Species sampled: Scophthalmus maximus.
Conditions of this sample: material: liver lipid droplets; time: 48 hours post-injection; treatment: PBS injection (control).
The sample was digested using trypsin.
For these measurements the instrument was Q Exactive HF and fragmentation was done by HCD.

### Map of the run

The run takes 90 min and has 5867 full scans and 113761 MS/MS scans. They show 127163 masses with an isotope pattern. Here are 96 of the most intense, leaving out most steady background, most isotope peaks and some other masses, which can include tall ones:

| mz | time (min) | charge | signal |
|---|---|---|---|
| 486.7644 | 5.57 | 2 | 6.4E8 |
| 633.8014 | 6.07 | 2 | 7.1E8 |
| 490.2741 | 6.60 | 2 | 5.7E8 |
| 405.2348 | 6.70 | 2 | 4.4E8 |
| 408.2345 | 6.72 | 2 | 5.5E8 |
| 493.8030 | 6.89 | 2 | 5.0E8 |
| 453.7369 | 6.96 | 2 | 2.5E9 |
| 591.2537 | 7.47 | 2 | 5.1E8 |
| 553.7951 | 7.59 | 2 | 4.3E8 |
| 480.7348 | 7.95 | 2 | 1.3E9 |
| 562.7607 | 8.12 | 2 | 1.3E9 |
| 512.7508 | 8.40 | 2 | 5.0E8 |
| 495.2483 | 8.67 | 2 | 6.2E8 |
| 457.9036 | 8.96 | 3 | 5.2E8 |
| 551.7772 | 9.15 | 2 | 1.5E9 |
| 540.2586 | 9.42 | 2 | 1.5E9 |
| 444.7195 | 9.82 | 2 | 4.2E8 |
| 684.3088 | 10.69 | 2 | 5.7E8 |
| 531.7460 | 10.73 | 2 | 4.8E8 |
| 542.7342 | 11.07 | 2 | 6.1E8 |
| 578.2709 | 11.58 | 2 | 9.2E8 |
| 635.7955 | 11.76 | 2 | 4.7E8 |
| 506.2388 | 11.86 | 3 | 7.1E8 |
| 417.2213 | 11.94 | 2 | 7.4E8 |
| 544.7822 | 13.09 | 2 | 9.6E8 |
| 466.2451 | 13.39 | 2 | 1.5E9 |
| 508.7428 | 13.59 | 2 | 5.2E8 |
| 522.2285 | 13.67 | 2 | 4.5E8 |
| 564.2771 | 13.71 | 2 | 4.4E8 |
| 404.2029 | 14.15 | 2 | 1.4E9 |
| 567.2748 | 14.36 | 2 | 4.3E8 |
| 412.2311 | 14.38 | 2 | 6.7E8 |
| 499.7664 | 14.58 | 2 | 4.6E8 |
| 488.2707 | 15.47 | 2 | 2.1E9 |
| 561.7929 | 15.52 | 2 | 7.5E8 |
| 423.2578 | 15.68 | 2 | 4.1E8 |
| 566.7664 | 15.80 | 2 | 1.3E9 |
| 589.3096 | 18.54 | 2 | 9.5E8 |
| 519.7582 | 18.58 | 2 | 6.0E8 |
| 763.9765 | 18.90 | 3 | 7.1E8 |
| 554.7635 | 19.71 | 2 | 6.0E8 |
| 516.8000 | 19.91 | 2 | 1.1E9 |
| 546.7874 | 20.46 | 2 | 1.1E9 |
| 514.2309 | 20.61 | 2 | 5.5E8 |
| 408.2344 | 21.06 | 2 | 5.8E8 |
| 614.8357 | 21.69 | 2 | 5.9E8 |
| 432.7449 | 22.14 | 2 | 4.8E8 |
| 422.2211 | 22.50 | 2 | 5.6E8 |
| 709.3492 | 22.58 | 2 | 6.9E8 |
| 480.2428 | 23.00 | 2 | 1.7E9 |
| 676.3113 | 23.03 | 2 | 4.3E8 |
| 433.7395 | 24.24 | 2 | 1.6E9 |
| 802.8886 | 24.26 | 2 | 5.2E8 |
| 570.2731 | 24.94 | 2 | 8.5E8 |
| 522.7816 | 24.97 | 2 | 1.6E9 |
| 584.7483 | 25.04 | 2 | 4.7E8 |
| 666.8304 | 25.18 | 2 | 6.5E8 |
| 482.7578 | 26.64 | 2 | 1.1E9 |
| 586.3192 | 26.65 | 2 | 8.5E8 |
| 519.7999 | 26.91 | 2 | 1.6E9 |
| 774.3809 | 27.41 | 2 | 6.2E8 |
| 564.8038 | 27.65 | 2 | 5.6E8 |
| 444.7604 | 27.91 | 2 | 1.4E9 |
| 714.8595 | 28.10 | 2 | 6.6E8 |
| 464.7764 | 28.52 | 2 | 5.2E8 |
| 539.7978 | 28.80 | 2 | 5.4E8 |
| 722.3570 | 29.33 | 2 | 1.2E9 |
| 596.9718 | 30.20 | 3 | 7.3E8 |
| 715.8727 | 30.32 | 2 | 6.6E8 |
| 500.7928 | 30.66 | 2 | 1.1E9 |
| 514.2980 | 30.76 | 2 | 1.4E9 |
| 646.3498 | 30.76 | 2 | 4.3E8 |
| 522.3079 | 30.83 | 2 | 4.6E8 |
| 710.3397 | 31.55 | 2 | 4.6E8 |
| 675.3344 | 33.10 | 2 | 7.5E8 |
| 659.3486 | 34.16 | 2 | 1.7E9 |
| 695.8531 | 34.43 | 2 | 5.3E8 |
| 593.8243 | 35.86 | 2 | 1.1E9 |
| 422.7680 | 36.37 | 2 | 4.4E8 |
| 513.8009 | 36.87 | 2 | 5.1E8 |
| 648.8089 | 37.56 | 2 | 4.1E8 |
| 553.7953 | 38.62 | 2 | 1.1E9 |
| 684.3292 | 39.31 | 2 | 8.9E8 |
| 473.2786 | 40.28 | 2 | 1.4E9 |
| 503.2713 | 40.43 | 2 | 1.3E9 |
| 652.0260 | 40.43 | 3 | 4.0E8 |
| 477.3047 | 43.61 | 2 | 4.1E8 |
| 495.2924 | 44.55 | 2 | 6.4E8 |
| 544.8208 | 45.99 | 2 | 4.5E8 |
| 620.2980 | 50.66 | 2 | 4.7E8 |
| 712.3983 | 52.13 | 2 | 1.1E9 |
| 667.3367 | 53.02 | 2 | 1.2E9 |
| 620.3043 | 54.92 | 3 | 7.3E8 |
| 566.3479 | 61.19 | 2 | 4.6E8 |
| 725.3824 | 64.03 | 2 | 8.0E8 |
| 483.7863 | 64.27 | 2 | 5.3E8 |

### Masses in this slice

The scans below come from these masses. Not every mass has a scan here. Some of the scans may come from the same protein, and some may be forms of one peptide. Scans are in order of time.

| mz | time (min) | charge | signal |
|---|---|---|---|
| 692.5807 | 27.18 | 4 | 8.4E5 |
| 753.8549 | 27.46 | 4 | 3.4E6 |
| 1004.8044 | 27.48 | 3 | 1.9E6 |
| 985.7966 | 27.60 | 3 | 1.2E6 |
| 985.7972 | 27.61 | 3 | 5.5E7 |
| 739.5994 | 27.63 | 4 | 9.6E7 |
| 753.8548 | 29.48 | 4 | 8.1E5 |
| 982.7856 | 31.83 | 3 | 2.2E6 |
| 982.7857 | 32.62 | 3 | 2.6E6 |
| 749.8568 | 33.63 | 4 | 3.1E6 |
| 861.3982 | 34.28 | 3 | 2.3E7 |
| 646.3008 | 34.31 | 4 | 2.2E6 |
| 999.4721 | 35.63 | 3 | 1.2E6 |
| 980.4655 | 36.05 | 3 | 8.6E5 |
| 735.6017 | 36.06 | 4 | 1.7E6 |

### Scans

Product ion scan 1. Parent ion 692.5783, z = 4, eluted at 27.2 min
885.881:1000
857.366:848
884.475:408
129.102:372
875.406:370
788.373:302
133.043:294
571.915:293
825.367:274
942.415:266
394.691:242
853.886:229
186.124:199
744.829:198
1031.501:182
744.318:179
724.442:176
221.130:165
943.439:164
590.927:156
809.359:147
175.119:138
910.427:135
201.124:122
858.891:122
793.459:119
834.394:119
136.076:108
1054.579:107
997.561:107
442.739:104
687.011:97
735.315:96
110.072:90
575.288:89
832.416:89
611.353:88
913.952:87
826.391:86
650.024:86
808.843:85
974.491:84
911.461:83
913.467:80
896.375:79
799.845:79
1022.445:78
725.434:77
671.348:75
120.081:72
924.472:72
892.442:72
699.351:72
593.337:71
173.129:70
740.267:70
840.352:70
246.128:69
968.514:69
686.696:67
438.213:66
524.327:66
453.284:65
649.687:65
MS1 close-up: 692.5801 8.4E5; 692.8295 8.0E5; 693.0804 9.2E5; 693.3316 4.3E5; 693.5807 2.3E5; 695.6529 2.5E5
Labelled peaks:
- 175.119: y1
- 788.373: y7
- 394.691: y7++
- 875.406: y8
- 438.213: y8++
- 974.491: y9
- 1031.501: y10
- 744.318: y14++
- 808.843: y15++
- 857.366: y16++
- 571.915: y16+++
- 885.881: y17++
- 590.927: y17+++
- 942.415: y18++
- 1022.445: y19++
- 186.124: b2
- 453.284: b5
- 524.327: b6
- 611.353: b7
- 724.442: b8
- 884.475: b9
- 442.739: b9++
- 997.561: b10
- 1054.579: b11
- 735.315: y14-H2O++
- 799.845: y15-H2O++
- 853.886: y17-CH4SO++
- 910.427: y18-CH4SO++
- 593.337: b7-H2O
- 173.129: int(SL-CO)
- 201.124: int(SL)
- 110.072: immonium H
- 133.043: immonium C(cam)
Shortlist: {"GKPVAASLC[+57.0215]IGPEGDM[+15.9949]HGVSPGEC[+57.0215]AVR": "98%"}

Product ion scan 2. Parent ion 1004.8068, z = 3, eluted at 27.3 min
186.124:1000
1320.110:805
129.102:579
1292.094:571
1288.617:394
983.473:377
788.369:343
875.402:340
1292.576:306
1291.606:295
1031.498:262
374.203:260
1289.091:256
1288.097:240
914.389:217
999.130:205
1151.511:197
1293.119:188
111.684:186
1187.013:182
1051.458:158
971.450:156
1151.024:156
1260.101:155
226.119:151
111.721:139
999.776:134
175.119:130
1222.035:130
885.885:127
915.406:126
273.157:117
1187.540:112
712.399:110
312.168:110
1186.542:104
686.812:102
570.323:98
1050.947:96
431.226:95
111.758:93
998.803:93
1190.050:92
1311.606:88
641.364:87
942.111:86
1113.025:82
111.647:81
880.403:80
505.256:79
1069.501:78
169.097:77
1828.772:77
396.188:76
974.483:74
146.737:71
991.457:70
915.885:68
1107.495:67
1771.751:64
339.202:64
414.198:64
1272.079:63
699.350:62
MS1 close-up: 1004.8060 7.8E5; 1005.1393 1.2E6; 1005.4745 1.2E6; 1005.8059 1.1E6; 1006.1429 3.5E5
Relative to scan 1, this peptide measures about 245.11 Da heavier. Recurring here: that scan's y1, y7, y8, y9 and y10.
Labelled peaks:
- 175.119: y1
- 505.256: y4
- 788.369: y7
- 875.402: y8
- 974.483: y9
- 1031.498: y10
- 686.812: y12++
- 885.885: y16++
- 914.389: y17++
- 1050.947: y19++
- 1107.495: y20++
- 1151.024: y21++
- 1186.542: y22++
- 1222.035: y23++
- 1320.110: y25++
- 942.111: y27+++
- 374.203: b4
- 570.323: b6
- 641.364: b7
- 712.399: b8
- 991.457: b19++
- 1069.501: b21++
- 1113.025: b22++
- 1190.050: b24++
- 1311.606: y25-NH3++
- 983.473: parent-CH4SO+++
- 998.803: parent-H2O+++
- 999.130: parent-NH3+++
- 273.157: int(SGK)
- 339.202: int(PVAA)
- 1051.458: y19++ M+1
Shortlist: {"TSGKPVAASLC[+57.0215]IGPEGDM[+15.9949]H[+57.0215]GVSPGEC[+57.0215]AVR": "85%"}

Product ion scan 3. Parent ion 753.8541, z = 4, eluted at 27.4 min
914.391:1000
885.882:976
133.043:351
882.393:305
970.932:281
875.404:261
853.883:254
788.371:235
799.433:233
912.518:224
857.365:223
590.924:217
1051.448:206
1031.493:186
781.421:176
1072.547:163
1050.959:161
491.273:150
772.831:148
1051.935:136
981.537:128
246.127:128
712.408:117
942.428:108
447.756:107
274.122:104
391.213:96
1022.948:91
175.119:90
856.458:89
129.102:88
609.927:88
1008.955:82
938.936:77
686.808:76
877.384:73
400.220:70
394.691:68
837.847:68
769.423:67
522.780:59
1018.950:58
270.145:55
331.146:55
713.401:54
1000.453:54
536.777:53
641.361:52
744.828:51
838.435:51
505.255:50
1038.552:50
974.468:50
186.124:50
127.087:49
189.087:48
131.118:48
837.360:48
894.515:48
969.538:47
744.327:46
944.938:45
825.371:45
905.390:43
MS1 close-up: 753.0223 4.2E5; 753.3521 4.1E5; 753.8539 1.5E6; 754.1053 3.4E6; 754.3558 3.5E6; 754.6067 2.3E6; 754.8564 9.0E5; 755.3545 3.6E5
The same neutral mass as scan 2, at another charge and at about the same time. Shared peaks include scan 2's y7, y8, y9, y10, y12++, y16++, y17++ and y19++.
Labelled peaks:
- 175.119: y1
- 505.255: y4
- 788.371: y7
- 394.691: y7++
- 875.404: y8
- 974.468: y9
- 1031.493: y10
- 686.808: y12++
- 744.327: y13++
- 772.831: y14++
- 837.360: y15++
- 885.882: y16++
- 590.924: y16+++
- 914.391: y17++
- 609.927: y17+++
- 970.932: y18++
- 1050.959: y19++
- 189.087: b2
- 641.361: b7
- 712.408: b8
- 799.433: b9
- 400.220: b9++
- 912.518: b10
- 1072.547: b11
- 536.777: b11++
- 853.883: y16-CH4SO++
- 882.393: y17-CH4SO++
- 905.390: y17-H2O++
- 938.936: y18-CH4SO++
- 1018.950: y19-CH4SO++
- 781.421: b9-H2O
- 391.213: b9-H2O++
- 894.515: b10-H2O
- 447.756: b10-H2O++
- 186.124: int(GK)
- 246.127: int(LC[+57.0215]-CO)
- 274.122: int(LC[+57.0215])
- 331.146: int(C[+57.0215]IG)
- 133.043: immonium C(cam)
- 744.828: y13++ M+1
Shortlist: {"TSGKPVAASLC[+57.0215]IGPEGDM[+15.9949]H[+57.0215]GVSPGEC[+57.0215]AVR": "85%"}

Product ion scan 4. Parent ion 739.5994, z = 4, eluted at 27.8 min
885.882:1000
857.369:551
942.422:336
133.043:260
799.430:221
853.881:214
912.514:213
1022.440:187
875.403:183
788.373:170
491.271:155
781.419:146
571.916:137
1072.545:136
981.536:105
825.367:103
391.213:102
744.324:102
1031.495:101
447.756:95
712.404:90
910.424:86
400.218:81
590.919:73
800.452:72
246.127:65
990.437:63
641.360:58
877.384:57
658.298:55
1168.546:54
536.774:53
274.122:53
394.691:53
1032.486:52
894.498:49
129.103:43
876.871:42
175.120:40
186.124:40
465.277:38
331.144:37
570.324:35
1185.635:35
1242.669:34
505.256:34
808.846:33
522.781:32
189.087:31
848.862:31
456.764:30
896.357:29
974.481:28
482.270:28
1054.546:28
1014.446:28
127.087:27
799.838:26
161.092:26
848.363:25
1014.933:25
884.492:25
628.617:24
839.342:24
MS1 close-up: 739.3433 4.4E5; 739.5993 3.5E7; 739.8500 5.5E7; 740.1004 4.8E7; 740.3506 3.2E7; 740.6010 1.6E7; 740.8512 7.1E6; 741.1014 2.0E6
Against scan 3, this peptide measures about 57.02 Da lighter. Recurring here: that scan's b11++, y1, y4, y7, y7++, y8, y9 and y10. Moved by the same mass, divided by the ion's charge: that scan's y12++ to 658.298, y14++ to 744.324, y15++ to 808.846, y16++ to 857.369, y16+++ to 571.916.
Labelled peaks:
- 175.120: y1
- 505.256: y4
- 788.373: y7
- 394.691: y7++
- 875.403: y8
- 974.481: y9
- 1031.495: y10
- 1168.546: y11
- 658.298: y12++
- 744.324: y14++
- 808.846: y15++
- 857.369: y16++
- 571.916: y16+++
- 885.882: y17++
- 590.919: y17+++
- 942.422: y18++
- 628.617: y18+++
- 1022.440: y19++
- 189.087: b2
- 570.324: b6
- 641.360: b7
- 712.404: b8
- 799.430: b9
- 400.218: b9++
- 912.514: b10
- 456.764: b10++
- 1072.545: b11
- 536.774: b11++
- 1185.635: b12
- 1242.669: b13
- 799.838: y15-H2O++
- 825.367: y16-CH4SO++
- 848.363: y16-H2O++
- 848.862: y16-NH3++
- 853.881: y17-CH4SO++
- 876.871: y17-H2O++
- 910.424: y18-CH4SO++
- 990.437: y19-CH4SO++
- 781.419: b9-H2O
- 391.213: b9-H2O++
- 894.498: b10-H2O
- 447.756: b10-H2O++
- 1054.546: b11-H2O
- 1032.486: b21-NH3++
- 161.092: a2
- 186.124: int(GK)
- 246.127: int(LC[+57.0215]-CO)
- 274.122: int(LC[+57.0215])
- 331.144: int(C[+57.0215]IG)
- 133.043: immonium C(cam)
Shortlist: {"TSGKPVAASLC[+57.0215]IGPEGDM[+15.9949]HGVSPGEC[+57.0215]AVR": "99%"}

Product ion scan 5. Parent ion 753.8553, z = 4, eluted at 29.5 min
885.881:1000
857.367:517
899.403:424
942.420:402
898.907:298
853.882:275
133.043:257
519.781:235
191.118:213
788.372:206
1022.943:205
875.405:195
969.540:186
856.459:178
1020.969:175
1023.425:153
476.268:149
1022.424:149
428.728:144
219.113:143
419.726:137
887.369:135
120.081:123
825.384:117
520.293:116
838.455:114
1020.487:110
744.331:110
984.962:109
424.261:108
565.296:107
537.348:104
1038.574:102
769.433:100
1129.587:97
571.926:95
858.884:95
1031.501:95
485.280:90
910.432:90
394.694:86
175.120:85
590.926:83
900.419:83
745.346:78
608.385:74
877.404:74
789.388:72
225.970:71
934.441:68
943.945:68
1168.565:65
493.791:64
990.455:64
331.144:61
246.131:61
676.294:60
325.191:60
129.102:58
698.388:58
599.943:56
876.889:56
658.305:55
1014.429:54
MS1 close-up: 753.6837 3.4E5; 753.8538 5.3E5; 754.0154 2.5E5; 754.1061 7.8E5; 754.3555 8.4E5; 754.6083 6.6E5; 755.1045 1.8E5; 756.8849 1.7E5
Labelled peaks:
- 175.120: y1
- 788.372: y7
- 394.694: y7++
- 875.405: y8
- 1031.501: y10
- 1168.565: y11
- 658.305: y12++
- 744.331: y14++
- 857.367: y16++
- 571.926: y16+++
- 885.881: y17++
- 590.926: y17+++
- 942.420: y18++
- 1022.424: y19++
- 698.388: b7
- 769.433: b8
- 856.459: b9
- 428.728: b9++
- 969.540: b10
- 485.280: b10++
- 1129.587: b11
- 565.296: b11++
- 853.882: y17-CH4SO++
- 876.889: y17-H2O++
- 910.432: y18-CH4SO++
- 838.455: b9-H2O
- 419.726: b9-H2O++
- 476.268: b10-H2O++
- 331.144: int(C[+57.0215]IG)
- 133.043: immonium C(cam)
Shortlist: {"[+57.0215]-TSGKPVAASLC[+57.0215]IGPEGDM[+15.9949]HGVSPGEC[+57.0215]AVR": "35%", "TSGK[+57.0215]PVAASLC[+57.0215]IGPEGDM[+15.9949]HGVSPGEC[+57.0215]AVR": "15%"}

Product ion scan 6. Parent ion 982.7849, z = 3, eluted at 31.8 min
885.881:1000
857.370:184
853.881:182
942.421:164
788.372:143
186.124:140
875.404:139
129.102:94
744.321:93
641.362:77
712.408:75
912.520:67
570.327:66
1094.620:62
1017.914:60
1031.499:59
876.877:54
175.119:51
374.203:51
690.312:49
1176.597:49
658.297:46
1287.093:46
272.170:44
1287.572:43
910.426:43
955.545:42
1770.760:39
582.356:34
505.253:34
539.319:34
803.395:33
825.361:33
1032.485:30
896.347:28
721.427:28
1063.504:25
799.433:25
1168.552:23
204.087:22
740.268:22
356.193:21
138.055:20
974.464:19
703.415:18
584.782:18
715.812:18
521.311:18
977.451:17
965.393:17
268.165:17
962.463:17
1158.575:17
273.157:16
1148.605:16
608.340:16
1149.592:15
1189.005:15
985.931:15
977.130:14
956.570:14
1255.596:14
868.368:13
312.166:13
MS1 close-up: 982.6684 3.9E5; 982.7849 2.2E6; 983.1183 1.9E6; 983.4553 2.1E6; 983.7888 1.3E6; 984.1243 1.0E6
Compared with scan 4, the neutral mass is about 9.04 Da lighter. Recurring here: scan 4's y9, y10, y11, y12++, y14++, y16++, y17++ and y18++. Moved by the same mass, divided by the ion's charge: that scan's b11 to 1063.504, b12 to 1176.597, y19++ to 1017.914.
Labelled peaks:
- 175.119: y1
- 505.253: y4
- 788.372: y7
- 875.404: y8
- 974.464: y9
- 1031.499: y10
- 1168.552: y11
- 584.782: y11++
- 658.297: y12++
- 715.812: y13++
- 744.321: y14++
- 857.370: y16++
- 1770.760: y17
- 885.881: y17++
- 942.421: y18++
- 1017.914: y19++
- 1189.005: y23++
- 1287.093: y25++
- 374.203: b4
- 570.327: b6
- 641.362: b7
- 712.408: b8
- 799.433: b9
- 912.520: b10
- 1063.504: b11
- 1176.597: b12
- 853.881: y17-CH4SO++
- 876.877: y17-H2O++
- 910.426: y18-CH4SO++
- 356.193: b4-H2O
- 1158.575: b12-H2O
- 1148.605: a12
- 186.124: int(GK)
- 268.165: int(PVA)
- 273.157: int(SGK)
- 539.319: int(PVAASL)
Shortlist: {"TSGKPVAASLC[+47.9847]IGPEGDM[+15.9949]HGVSPGEC[+57.0215]AVR": "90%"}

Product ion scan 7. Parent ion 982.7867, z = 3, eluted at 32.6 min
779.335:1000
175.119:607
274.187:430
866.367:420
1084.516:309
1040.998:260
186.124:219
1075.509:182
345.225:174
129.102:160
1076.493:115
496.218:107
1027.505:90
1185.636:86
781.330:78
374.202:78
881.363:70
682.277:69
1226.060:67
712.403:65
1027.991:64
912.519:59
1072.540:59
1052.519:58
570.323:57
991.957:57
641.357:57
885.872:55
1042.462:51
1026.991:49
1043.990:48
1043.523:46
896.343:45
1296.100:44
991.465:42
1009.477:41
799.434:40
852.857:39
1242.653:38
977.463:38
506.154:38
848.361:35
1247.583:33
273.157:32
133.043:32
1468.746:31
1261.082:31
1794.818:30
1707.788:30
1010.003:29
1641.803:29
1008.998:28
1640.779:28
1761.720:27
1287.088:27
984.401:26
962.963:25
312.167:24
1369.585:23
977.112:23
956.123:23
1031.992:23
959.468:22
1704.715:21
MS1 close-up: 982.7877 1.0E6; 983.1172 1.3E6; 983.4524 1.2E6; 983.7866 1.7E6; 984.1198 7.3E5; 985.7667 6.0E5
Same precursor as scan 6. A modification may sit on another residue here, which would move the fragments between the two sites. The peaks in common include scan 6's b4, b6, b7, b8, b9, b10, y1 and y25++.
Labelled peaks:
- 175.119: y1
- 274.187: y2
- 345.225: y3
- 496.218: y4
- 682.277: y6
- 779.335: y7
- 866.367: y8
- 1704.715: y16
- 852.857: y16++
- 1761.720: y17
- 881.363: y17++
- 1287.088: y25++
- 374.202: b4
- 570.323: b6
- 641.357: b7
- 712.403: b8
- 799.434: b9
- 912.519: b10
- 1072.540: b11
- 1185.636: b12
- 1242.653: b13
- 1468.746: b15
- 1640.779: b17
- 962.963: b19++
- 991.465: b20++
- 1040.998: b21++
- 1084.516: b22++
- 1226.060: b25++
- 848.361: y8-H2O
- 1031.992: b21-H2O++
- 1075.509: b22-H2O++
- 977.112: parent-NH3+++
- 186.124: int(GK)
- 273.157: int(SGK)
- 506.154: int(PGEC[+47.9847]A)
- 133.043: immonium C(cam)
Shortlist: {"TSGKPVAASLC[+57.0215]IGPEGDM[+15.9949]HGVSPGEC[+47.9847]AVR": "90%"}

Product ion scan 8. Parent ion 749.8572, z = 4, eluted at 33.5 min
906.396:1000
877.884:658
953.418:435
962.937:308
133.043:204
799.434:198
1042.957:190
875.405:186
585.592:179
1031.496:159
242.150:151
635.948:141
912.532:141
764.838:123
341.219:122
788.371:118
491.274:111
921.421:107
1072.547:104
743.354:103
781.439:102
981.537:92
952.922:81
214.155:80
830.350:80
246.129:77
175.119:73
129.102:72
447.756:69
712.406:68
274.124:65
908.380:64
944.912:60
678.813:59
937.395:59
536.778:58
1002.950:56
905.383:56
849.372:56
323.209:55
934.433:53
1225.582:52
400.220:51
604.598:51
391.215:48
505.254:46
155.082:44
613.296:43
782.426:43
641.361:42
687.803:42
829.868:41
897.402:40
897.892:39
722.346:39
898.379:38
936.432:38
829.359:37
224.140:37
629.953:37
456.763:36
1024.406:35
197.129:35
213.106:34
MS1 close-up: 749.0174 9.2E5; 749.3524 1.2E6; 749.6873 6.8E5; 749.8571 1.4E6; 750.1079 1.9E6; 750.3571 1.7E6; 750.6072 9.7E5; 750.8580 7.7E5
Against scan 3, this peptide measures about 15.99 Da lighter. Shared peaks include scan 3's b9++, b11, b11++, y1, y4, y7, y8 and y10. Shifted by that mass, divided by the ion's charge: scan 3's y12++ to 678.813, y14++ to 764.838, y15++ to 829.359, y16++ to 877.884, y16+++ to 585.592.
Labelled peaks:
- 175.119: y1
- 505.254: y4
- 788.371: y7
- 875.405: y8
- 1031.496: y10
- 1225.582: y11
- 613.296: y11++
- 678.813: y12++
- 764.838: y14++
- 829.359: y15++
- 877.884: y16++
- 585.592: y16+++
- 906.396: y17++
- 604.598: y17+++
- 962.937: y18++
- 1042.957: y19++
- 641.361: b7
- 712.406: b8
- 799.434: b9
- 400.220: b9++
- 456.763: b10++
- 1072.547: b11
- 536.778: b11++
- 897.892: y17-NH3++
- 391.215: b9-H2O++
- 447.756: b10-H2O++
- 155.082: int(GP)
- 197.129: int(PV)
- 242.150: int(VAA)
- 246.129: int(LC[+57.0215]-CO)
- 274.124: int(LC[+57.0215])
- 133.043: immonium C(cam)
- 829.868: y15++ M+1
Shortlist: {"TSGKPVAASLC[+57.0215]IGPEGDMH[+57.0215]GVSPGEC[+57.0215]AVR": "75%"}

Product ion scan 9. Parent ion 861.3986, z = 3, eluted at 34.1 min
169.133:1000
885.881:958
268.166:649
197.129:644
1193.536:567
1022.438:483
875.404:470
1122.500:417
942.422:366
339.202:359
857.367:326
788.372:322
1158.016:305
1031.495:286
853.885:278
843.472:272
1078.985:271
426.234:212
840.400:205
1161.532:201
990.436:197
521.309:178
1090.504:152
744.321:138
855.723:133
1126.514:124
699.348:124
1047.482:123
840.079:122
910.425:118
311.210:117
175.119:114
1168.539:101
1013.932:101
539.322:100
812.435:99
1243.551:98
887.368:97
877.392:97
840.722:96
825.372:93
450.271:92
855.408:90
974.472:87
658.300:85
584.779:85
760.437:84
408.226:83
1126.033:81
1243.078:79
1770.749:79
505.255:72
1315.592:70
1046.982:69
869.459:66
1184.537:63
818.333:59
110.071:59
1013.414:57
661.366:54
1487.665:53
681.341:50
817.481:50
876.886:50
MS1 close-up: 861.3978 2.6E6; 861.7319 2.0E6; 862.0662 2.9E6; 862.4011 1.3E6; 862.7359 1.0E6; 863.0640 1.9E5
Against scan 1, the neutral mass is about 185.11 Da lighter. Shared peaks include that scan's y8, y9, y10, y14++, y16++, y17++, y18++ and y19++. Shifted by that mass: scan 1's b7 to 426.234 (b5 here), b8 to 539.322 (b6 here), b9 to 699.348 (b7 here), b10 to 812.435 (b8 here), b11 to 869.459 (b9 here).
Labelled peaks:
- 175.119: y1
- 505.255: y4
- 788.372: y7
- 875.404: y8
- 974.472: y9
- 1031.495: y10
- 584.779: y11++
- 1315.592: y12
- 658.300: y12++
- 744.321: y14++
- 857.367: y16++
- 1770.749: y17
- 885.881: y17++
- 942.422: y18++
- 1022.438: y19++
- 1078.985: y20++
- 1122.500: y21++
- 1158.016: y22++
- 1193.536: y23++
- 1243.078: y24++
- 197.129: b2
- 268.166: b3
- 339.202: b4
- 426.234: b5
- 539.322: b6
- 699.348: b7
- 812.435: b8
- 869.459: b9
- 825.372: y16-CH4SO++
- 853.885: y17-CH4SO++
- 876.886: y17-H2O++
- 910.425: y18-CH4SO++
- 990.436: y19-CH4SO++
- 1013.932: y19-NH3++
- 1046.982: y20-CH4SO++
- 1090.504: y21-CH4SO++
- 1161.532: y23-CH4SO++
- 1184.537: y23-H2O++
- 408.226: b5-H2O
- 521.309: b6-H2O
- 681.341: b7-H2O
- 169.133: a2
- 311.210: a4
- 855.723: parent-NH3+++
- 110.071: immonium H
- 877.392: y17-H2O++ M+1
- 1047.482: y20-CH4SO++ M+1
Shortlist: {"PVAASLC[+57.0215]IGPEGDM[+15.9949]HGVSPGEC[+57.0215]AVR": "99%"}

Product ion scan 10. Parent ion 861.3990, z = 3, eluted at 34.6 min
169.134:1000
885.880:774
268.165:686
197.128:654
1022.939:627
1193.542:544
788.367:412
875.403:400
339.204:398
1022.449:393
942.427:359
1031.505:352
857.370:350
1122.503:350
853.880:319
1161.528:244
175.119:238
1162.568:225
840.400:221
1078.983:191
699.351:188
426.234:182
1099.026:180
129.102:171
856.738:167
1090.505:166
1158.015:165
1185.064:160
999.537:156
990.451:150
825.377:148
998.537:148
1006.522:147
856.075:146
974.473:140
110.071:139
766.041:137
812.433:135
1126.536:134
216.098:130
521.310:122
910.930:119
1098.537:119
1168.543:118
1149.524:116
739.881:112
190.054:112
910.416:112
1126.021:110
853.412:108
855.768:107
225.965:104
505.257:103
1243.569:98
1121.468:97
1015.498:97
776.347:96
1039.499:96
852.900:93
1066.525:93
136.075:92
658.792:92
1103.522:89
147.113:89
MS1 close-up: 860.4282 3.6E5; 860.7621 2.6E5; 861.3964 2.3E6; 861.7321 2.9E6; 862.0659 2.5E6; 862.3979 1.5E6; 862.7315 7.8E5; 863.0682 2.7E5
The same precursor as scan 9 and at about the same time. Recurring here: scan 9's y16++, y17++, y18++, y19++, y20++, y21++, y22++ and y23++.
Labelled peaks:
- 175.119: y1
- 505.257: y4
- 788.367: y7
- 875.403: y8
- 974.473: y9
- 1031.505: y10
- 1168.543: y11
- 857.370: y16++
- 885.880: y17++
- 942.427: y18++
- 1022.449: y19++
- 1078.983: y20++
- 1122.503: y21++
- 1158.015: y22++
- 1193.542: y23++
- 197.128: b2
- 268.165: b3
- 339.204: b4
- 426.234: b5
- 699.351: b7
- 812.433: b8
- 776.347: b15++
- 853.880: y17-CH4SO++
- 1126.021: y22-CH4SO++
- 1161.528: y23-CH4SO++
- 521.310: b6-H2O
- 169.134: a2
- 110.071: immonium H
Shortlist: {"PVAASLC[+57.0215]IGPEGDM[+15.9949]HGVSPGEC[+57.0215]AVR": "95%"}

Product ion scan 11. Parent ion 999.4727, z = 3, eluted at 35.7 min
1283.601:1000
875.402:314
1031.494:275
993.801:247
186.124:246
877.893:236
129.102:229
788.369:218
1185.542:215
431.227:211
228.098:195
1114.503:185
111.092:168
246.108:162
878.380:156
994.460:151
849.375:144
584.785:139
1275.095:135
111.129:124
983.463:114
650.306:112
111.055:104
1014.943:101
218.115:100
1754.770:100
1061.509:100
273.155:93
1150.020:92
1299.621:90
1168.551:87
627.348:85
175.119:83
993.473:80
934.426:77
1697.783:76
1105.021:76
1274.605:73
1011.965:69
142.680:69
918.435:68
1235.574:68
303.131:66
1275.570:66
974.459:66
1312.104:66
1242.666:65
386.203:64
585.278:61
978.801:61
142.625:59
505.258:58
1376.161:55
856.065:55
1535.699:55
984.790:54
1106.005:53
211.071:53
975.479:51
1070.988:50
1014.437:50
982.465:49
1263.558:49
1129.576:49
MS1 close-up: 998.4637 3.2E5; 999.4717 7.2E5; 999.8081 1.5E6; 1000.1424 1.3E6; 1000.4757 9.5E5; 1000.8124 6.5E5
Relative to scan 3, the neutral mass is about 15.99 Da lighter. The peaks in common include scan 3's y1, y4, y7, y8, y9 and y10. Shifted by that mass, divided by the ion's charge: scan 3's y16++ to 877.893 (y17++ here).
Labelled peaks:
- 175.119: y1
- 505.258: y4
- 788.369: y7
- 875.402: y8
- 974.459: y9
- 1031.494: y10
- 1168.551: y11
- 584.785: y11++
- 650.306: y12++
- 849.375: y16++
- 1754.770: y17
- 877.893: y17++
- 934.426: y18++
- 1014.437: y19++
- 1070.988: y20++
- 1114.503: y21++
- 1150.020: y22++
- 1185.542: y23++
- 1283.601: y25++
- 1376.161: y27++
- 246.108: b2
- 303.131: b3
- 431.227: b4
- 627.348: b6
- 1129.576: b11
- 1242.666: b12
- 983.463: b19++
- 1011.965: b20++
- 1061.509: b21++
- 1105.021: b22++
- 1106.005: y21-NH3++
- 1274.605: y25-H2O++
- 1275.095: y25-NH3++
- 228.098: b2-H2O
- 218.115: a2
- 993.473: parent-H2O+++
- 993.801: parent-NH3+++
- 186.124: int(GK)
- 273.155: int(SGK)
- 1014.943: y19++ M+1
Shortlist: {"[+57.0215]-TSGKPVAASLC[+57.0215]IGPEGDMHGVSPGEC[+57.0215]AVR": "55%"}

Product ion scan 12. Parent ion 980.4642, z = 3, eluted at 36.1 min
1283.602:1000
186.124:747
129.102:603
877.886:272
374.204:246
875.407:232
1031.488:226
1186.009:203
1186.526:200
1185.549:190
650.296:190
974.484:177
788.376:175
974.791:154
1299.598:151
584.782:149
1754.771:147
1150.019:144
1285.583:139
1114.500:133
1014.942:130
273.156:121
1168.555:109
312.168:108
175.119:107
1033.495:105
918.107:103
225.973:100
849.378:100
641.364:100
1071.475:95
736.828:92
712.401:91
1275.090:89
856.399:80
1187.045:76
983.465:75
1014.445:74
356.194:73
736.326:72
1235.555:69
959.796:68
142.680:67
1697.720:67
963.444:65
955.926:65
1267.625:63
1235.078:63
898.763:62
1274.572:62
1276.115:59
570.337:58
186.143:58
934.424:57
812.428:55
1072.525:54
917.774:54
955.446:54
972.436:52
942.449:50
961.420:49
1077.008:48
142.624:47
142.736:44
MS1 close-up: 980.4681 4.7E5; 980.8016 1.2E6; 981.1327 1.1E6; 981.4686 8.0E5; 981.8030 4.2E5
Relative to scan 4, this peptide measures about 16.00 Da lighter. The peaks in common include that scan's b7, b8, y1, y7, y8, y9, y10 and y11. Shifted by that mass, divided by the ion's charge: that scan's y12++ to 650.296, y14++ to 736.326, y16++ to 849.378, y17++ to 877.886, y18++ to 934.424.
Labelled peaks:
- 175.119: y1
- 788.376: y7
- 875.407: y8
- 974.484: y9
- 1031.488: y10
- 1168.555: y11
- 584.782: y11++
- 1299.598: y12
- 650.296: y12++
- 736.326: y14++
- 849.378: y16++
- 1754.771: y17
- 877.886: y17++
- 934.424: y18++
- 1014.445: y19++
- 1114.500: y21++
- 1150.019: y22++
- 1185.549: y23++
- 1235.078: y24++
- 1283.602: y25++
- 898.763: y26+++
- 917.774: y27+++
- 374.204: b4
- 641.364: b7
- 712.401: b8
- 983.465: b20++
- 1275.090: y25-NH3++
- 356.194: b4-H2O
- 974.791: parent-NH3+++
- 186.124: int(GK)
- 273.156: int(SGK)
- 736.828: y14++ M+1
- 918.107: y27+++ M+1
- 1014.942: y19++ M+1
Shortlist: {"TSGKPVAASLC[+57.0215]IGPEGDMHGVSPGEC[+57.0215]AVR": "99%"}

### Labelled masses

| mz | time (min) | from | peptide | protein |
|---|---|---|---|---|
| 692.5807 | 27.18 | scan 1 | GKPVAASLC[+57.0215]IGPEGDM[+15.9949]HGVSPGEC[+57.0215]AVR | Hcy-binding domain-containing protein (A0A6A4SN23) |
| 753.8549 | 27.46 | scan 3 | TSGKPVAASLC[+57.0215]IGPEGDM[+15.9949]H[+57.0215]GVSPGEC[+57.0215]AVR | Hcy-binding domain-containing protein (A0A6A4SN23) |
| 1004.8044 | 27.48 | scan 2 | TSGKPVAASLC[+57.0215]IGPEGDM[+15.9949]H[+57.0215]GVSPGEC[+57.0215]AVR | Hcy-binding domain-containing protein (A0A6A4SN23) |
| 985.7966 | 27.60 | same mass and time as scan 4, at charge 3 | TSGKPVAASLC[+57.0215]IGPEGDM[+15.9949]HGVSPGEC[+57.0215]AVR | Hcy-binding domain-containing protein (A0A6A4SN23) |
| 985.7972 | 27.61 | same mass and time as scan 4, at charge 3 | TSGKPVAASLC[+57.0215]IGPEGDM[+15.9949]HGVSPGEC[+57.0215]AVR | Hcy-binding domain-containing protein (A0A6A4SN23) |
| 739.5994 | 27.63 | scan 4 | TSGKPVAASLC[+57.0215]IGPEGDM[+15.9949]HGVSPGEC[+57.0215]AVR | Hcy-binding domain-containing protein (A0A6A4SN23) |
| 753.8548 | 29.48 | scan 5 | [+57.0215]-TSGKPVAASLC[+57.0215]IGPEGDM[+15.9949]HGVSPGEC[+57.0215]AVR (only a guess) | Hcy-binding domain-containing protein (A0A6A4SN23), if the peptide is right |
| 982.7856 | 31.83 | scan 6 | TSGKPVAASLC[+47.9847]IGPEGDM[+15.9949]HGVSPGEC[+57.0215]AVR | Hcy-binding domain-containing protein (A0A6A4SN23) |
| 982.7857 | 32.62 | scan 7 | TSGKPVAASLC[+57.0215]IGPEGDM[+15.9949]HGVSPGEC[+47.9847]AVR | Hcy-binding domain-containing protein (A0A6A4SN23) |
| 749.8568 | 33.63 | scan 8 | TSGKPVAASLC[+57.0215]IGPEGDMH[+57.0215]GVSPGEC[+57.0215]AVR (uncertain) | Hcy-binding domain-containing protein (A0A6A4SN23), if the peptide is right |
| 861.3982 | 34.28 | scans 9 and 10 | PVAASLC[+57.0215]IGPEGDM[+15.9949]HGVSPGEC[+57.0215]AVR | Hcy-binding domain-containing protein (A0A6A4SN23) |
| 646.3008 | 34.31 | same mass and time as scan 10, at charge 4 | PVAASLC[+57.0215]IGPEGDM[+15.9949]HGVSPGEC[+57.0215]AVR | Hcy-binding domain-containing protein (A0A6A4SN23) |
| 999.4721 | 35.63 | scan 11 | [+57.0215]-TSGKPVAASLC[+57.0215]IGPEGDMHGVSPGEC[+57.0215]AVR (uncertain) | Hcy-binding domain-containing protein (A0A6A4SN23), if the peptide is right |
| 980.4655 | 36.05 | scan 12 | TSGKPVAASLC[+57.0215]IGPEGDMHGVSPGEC[+57.0215]AVR | Hcy-binding domain-containing protein (A0A6A4SN23) |
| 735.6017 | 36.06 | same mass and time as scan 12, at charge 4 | TSGKPVAASLC[+57.0215]IGPEGDMHGVSPGEC[+57.0215]AVR | Hcy-binding domain-containing protein (A0A6A4SN23) |

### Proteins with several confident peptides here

- Scans 1, 2, 3, 4, 6, 7, 9, 10 and 12: 3 peptides of Hcy-binding domain-containing protein (F2P81_014125, A0A6A4SN23). These scans cover residues 210-238 of its 442 residues. Scans 5, 8 and 11 may belong here too.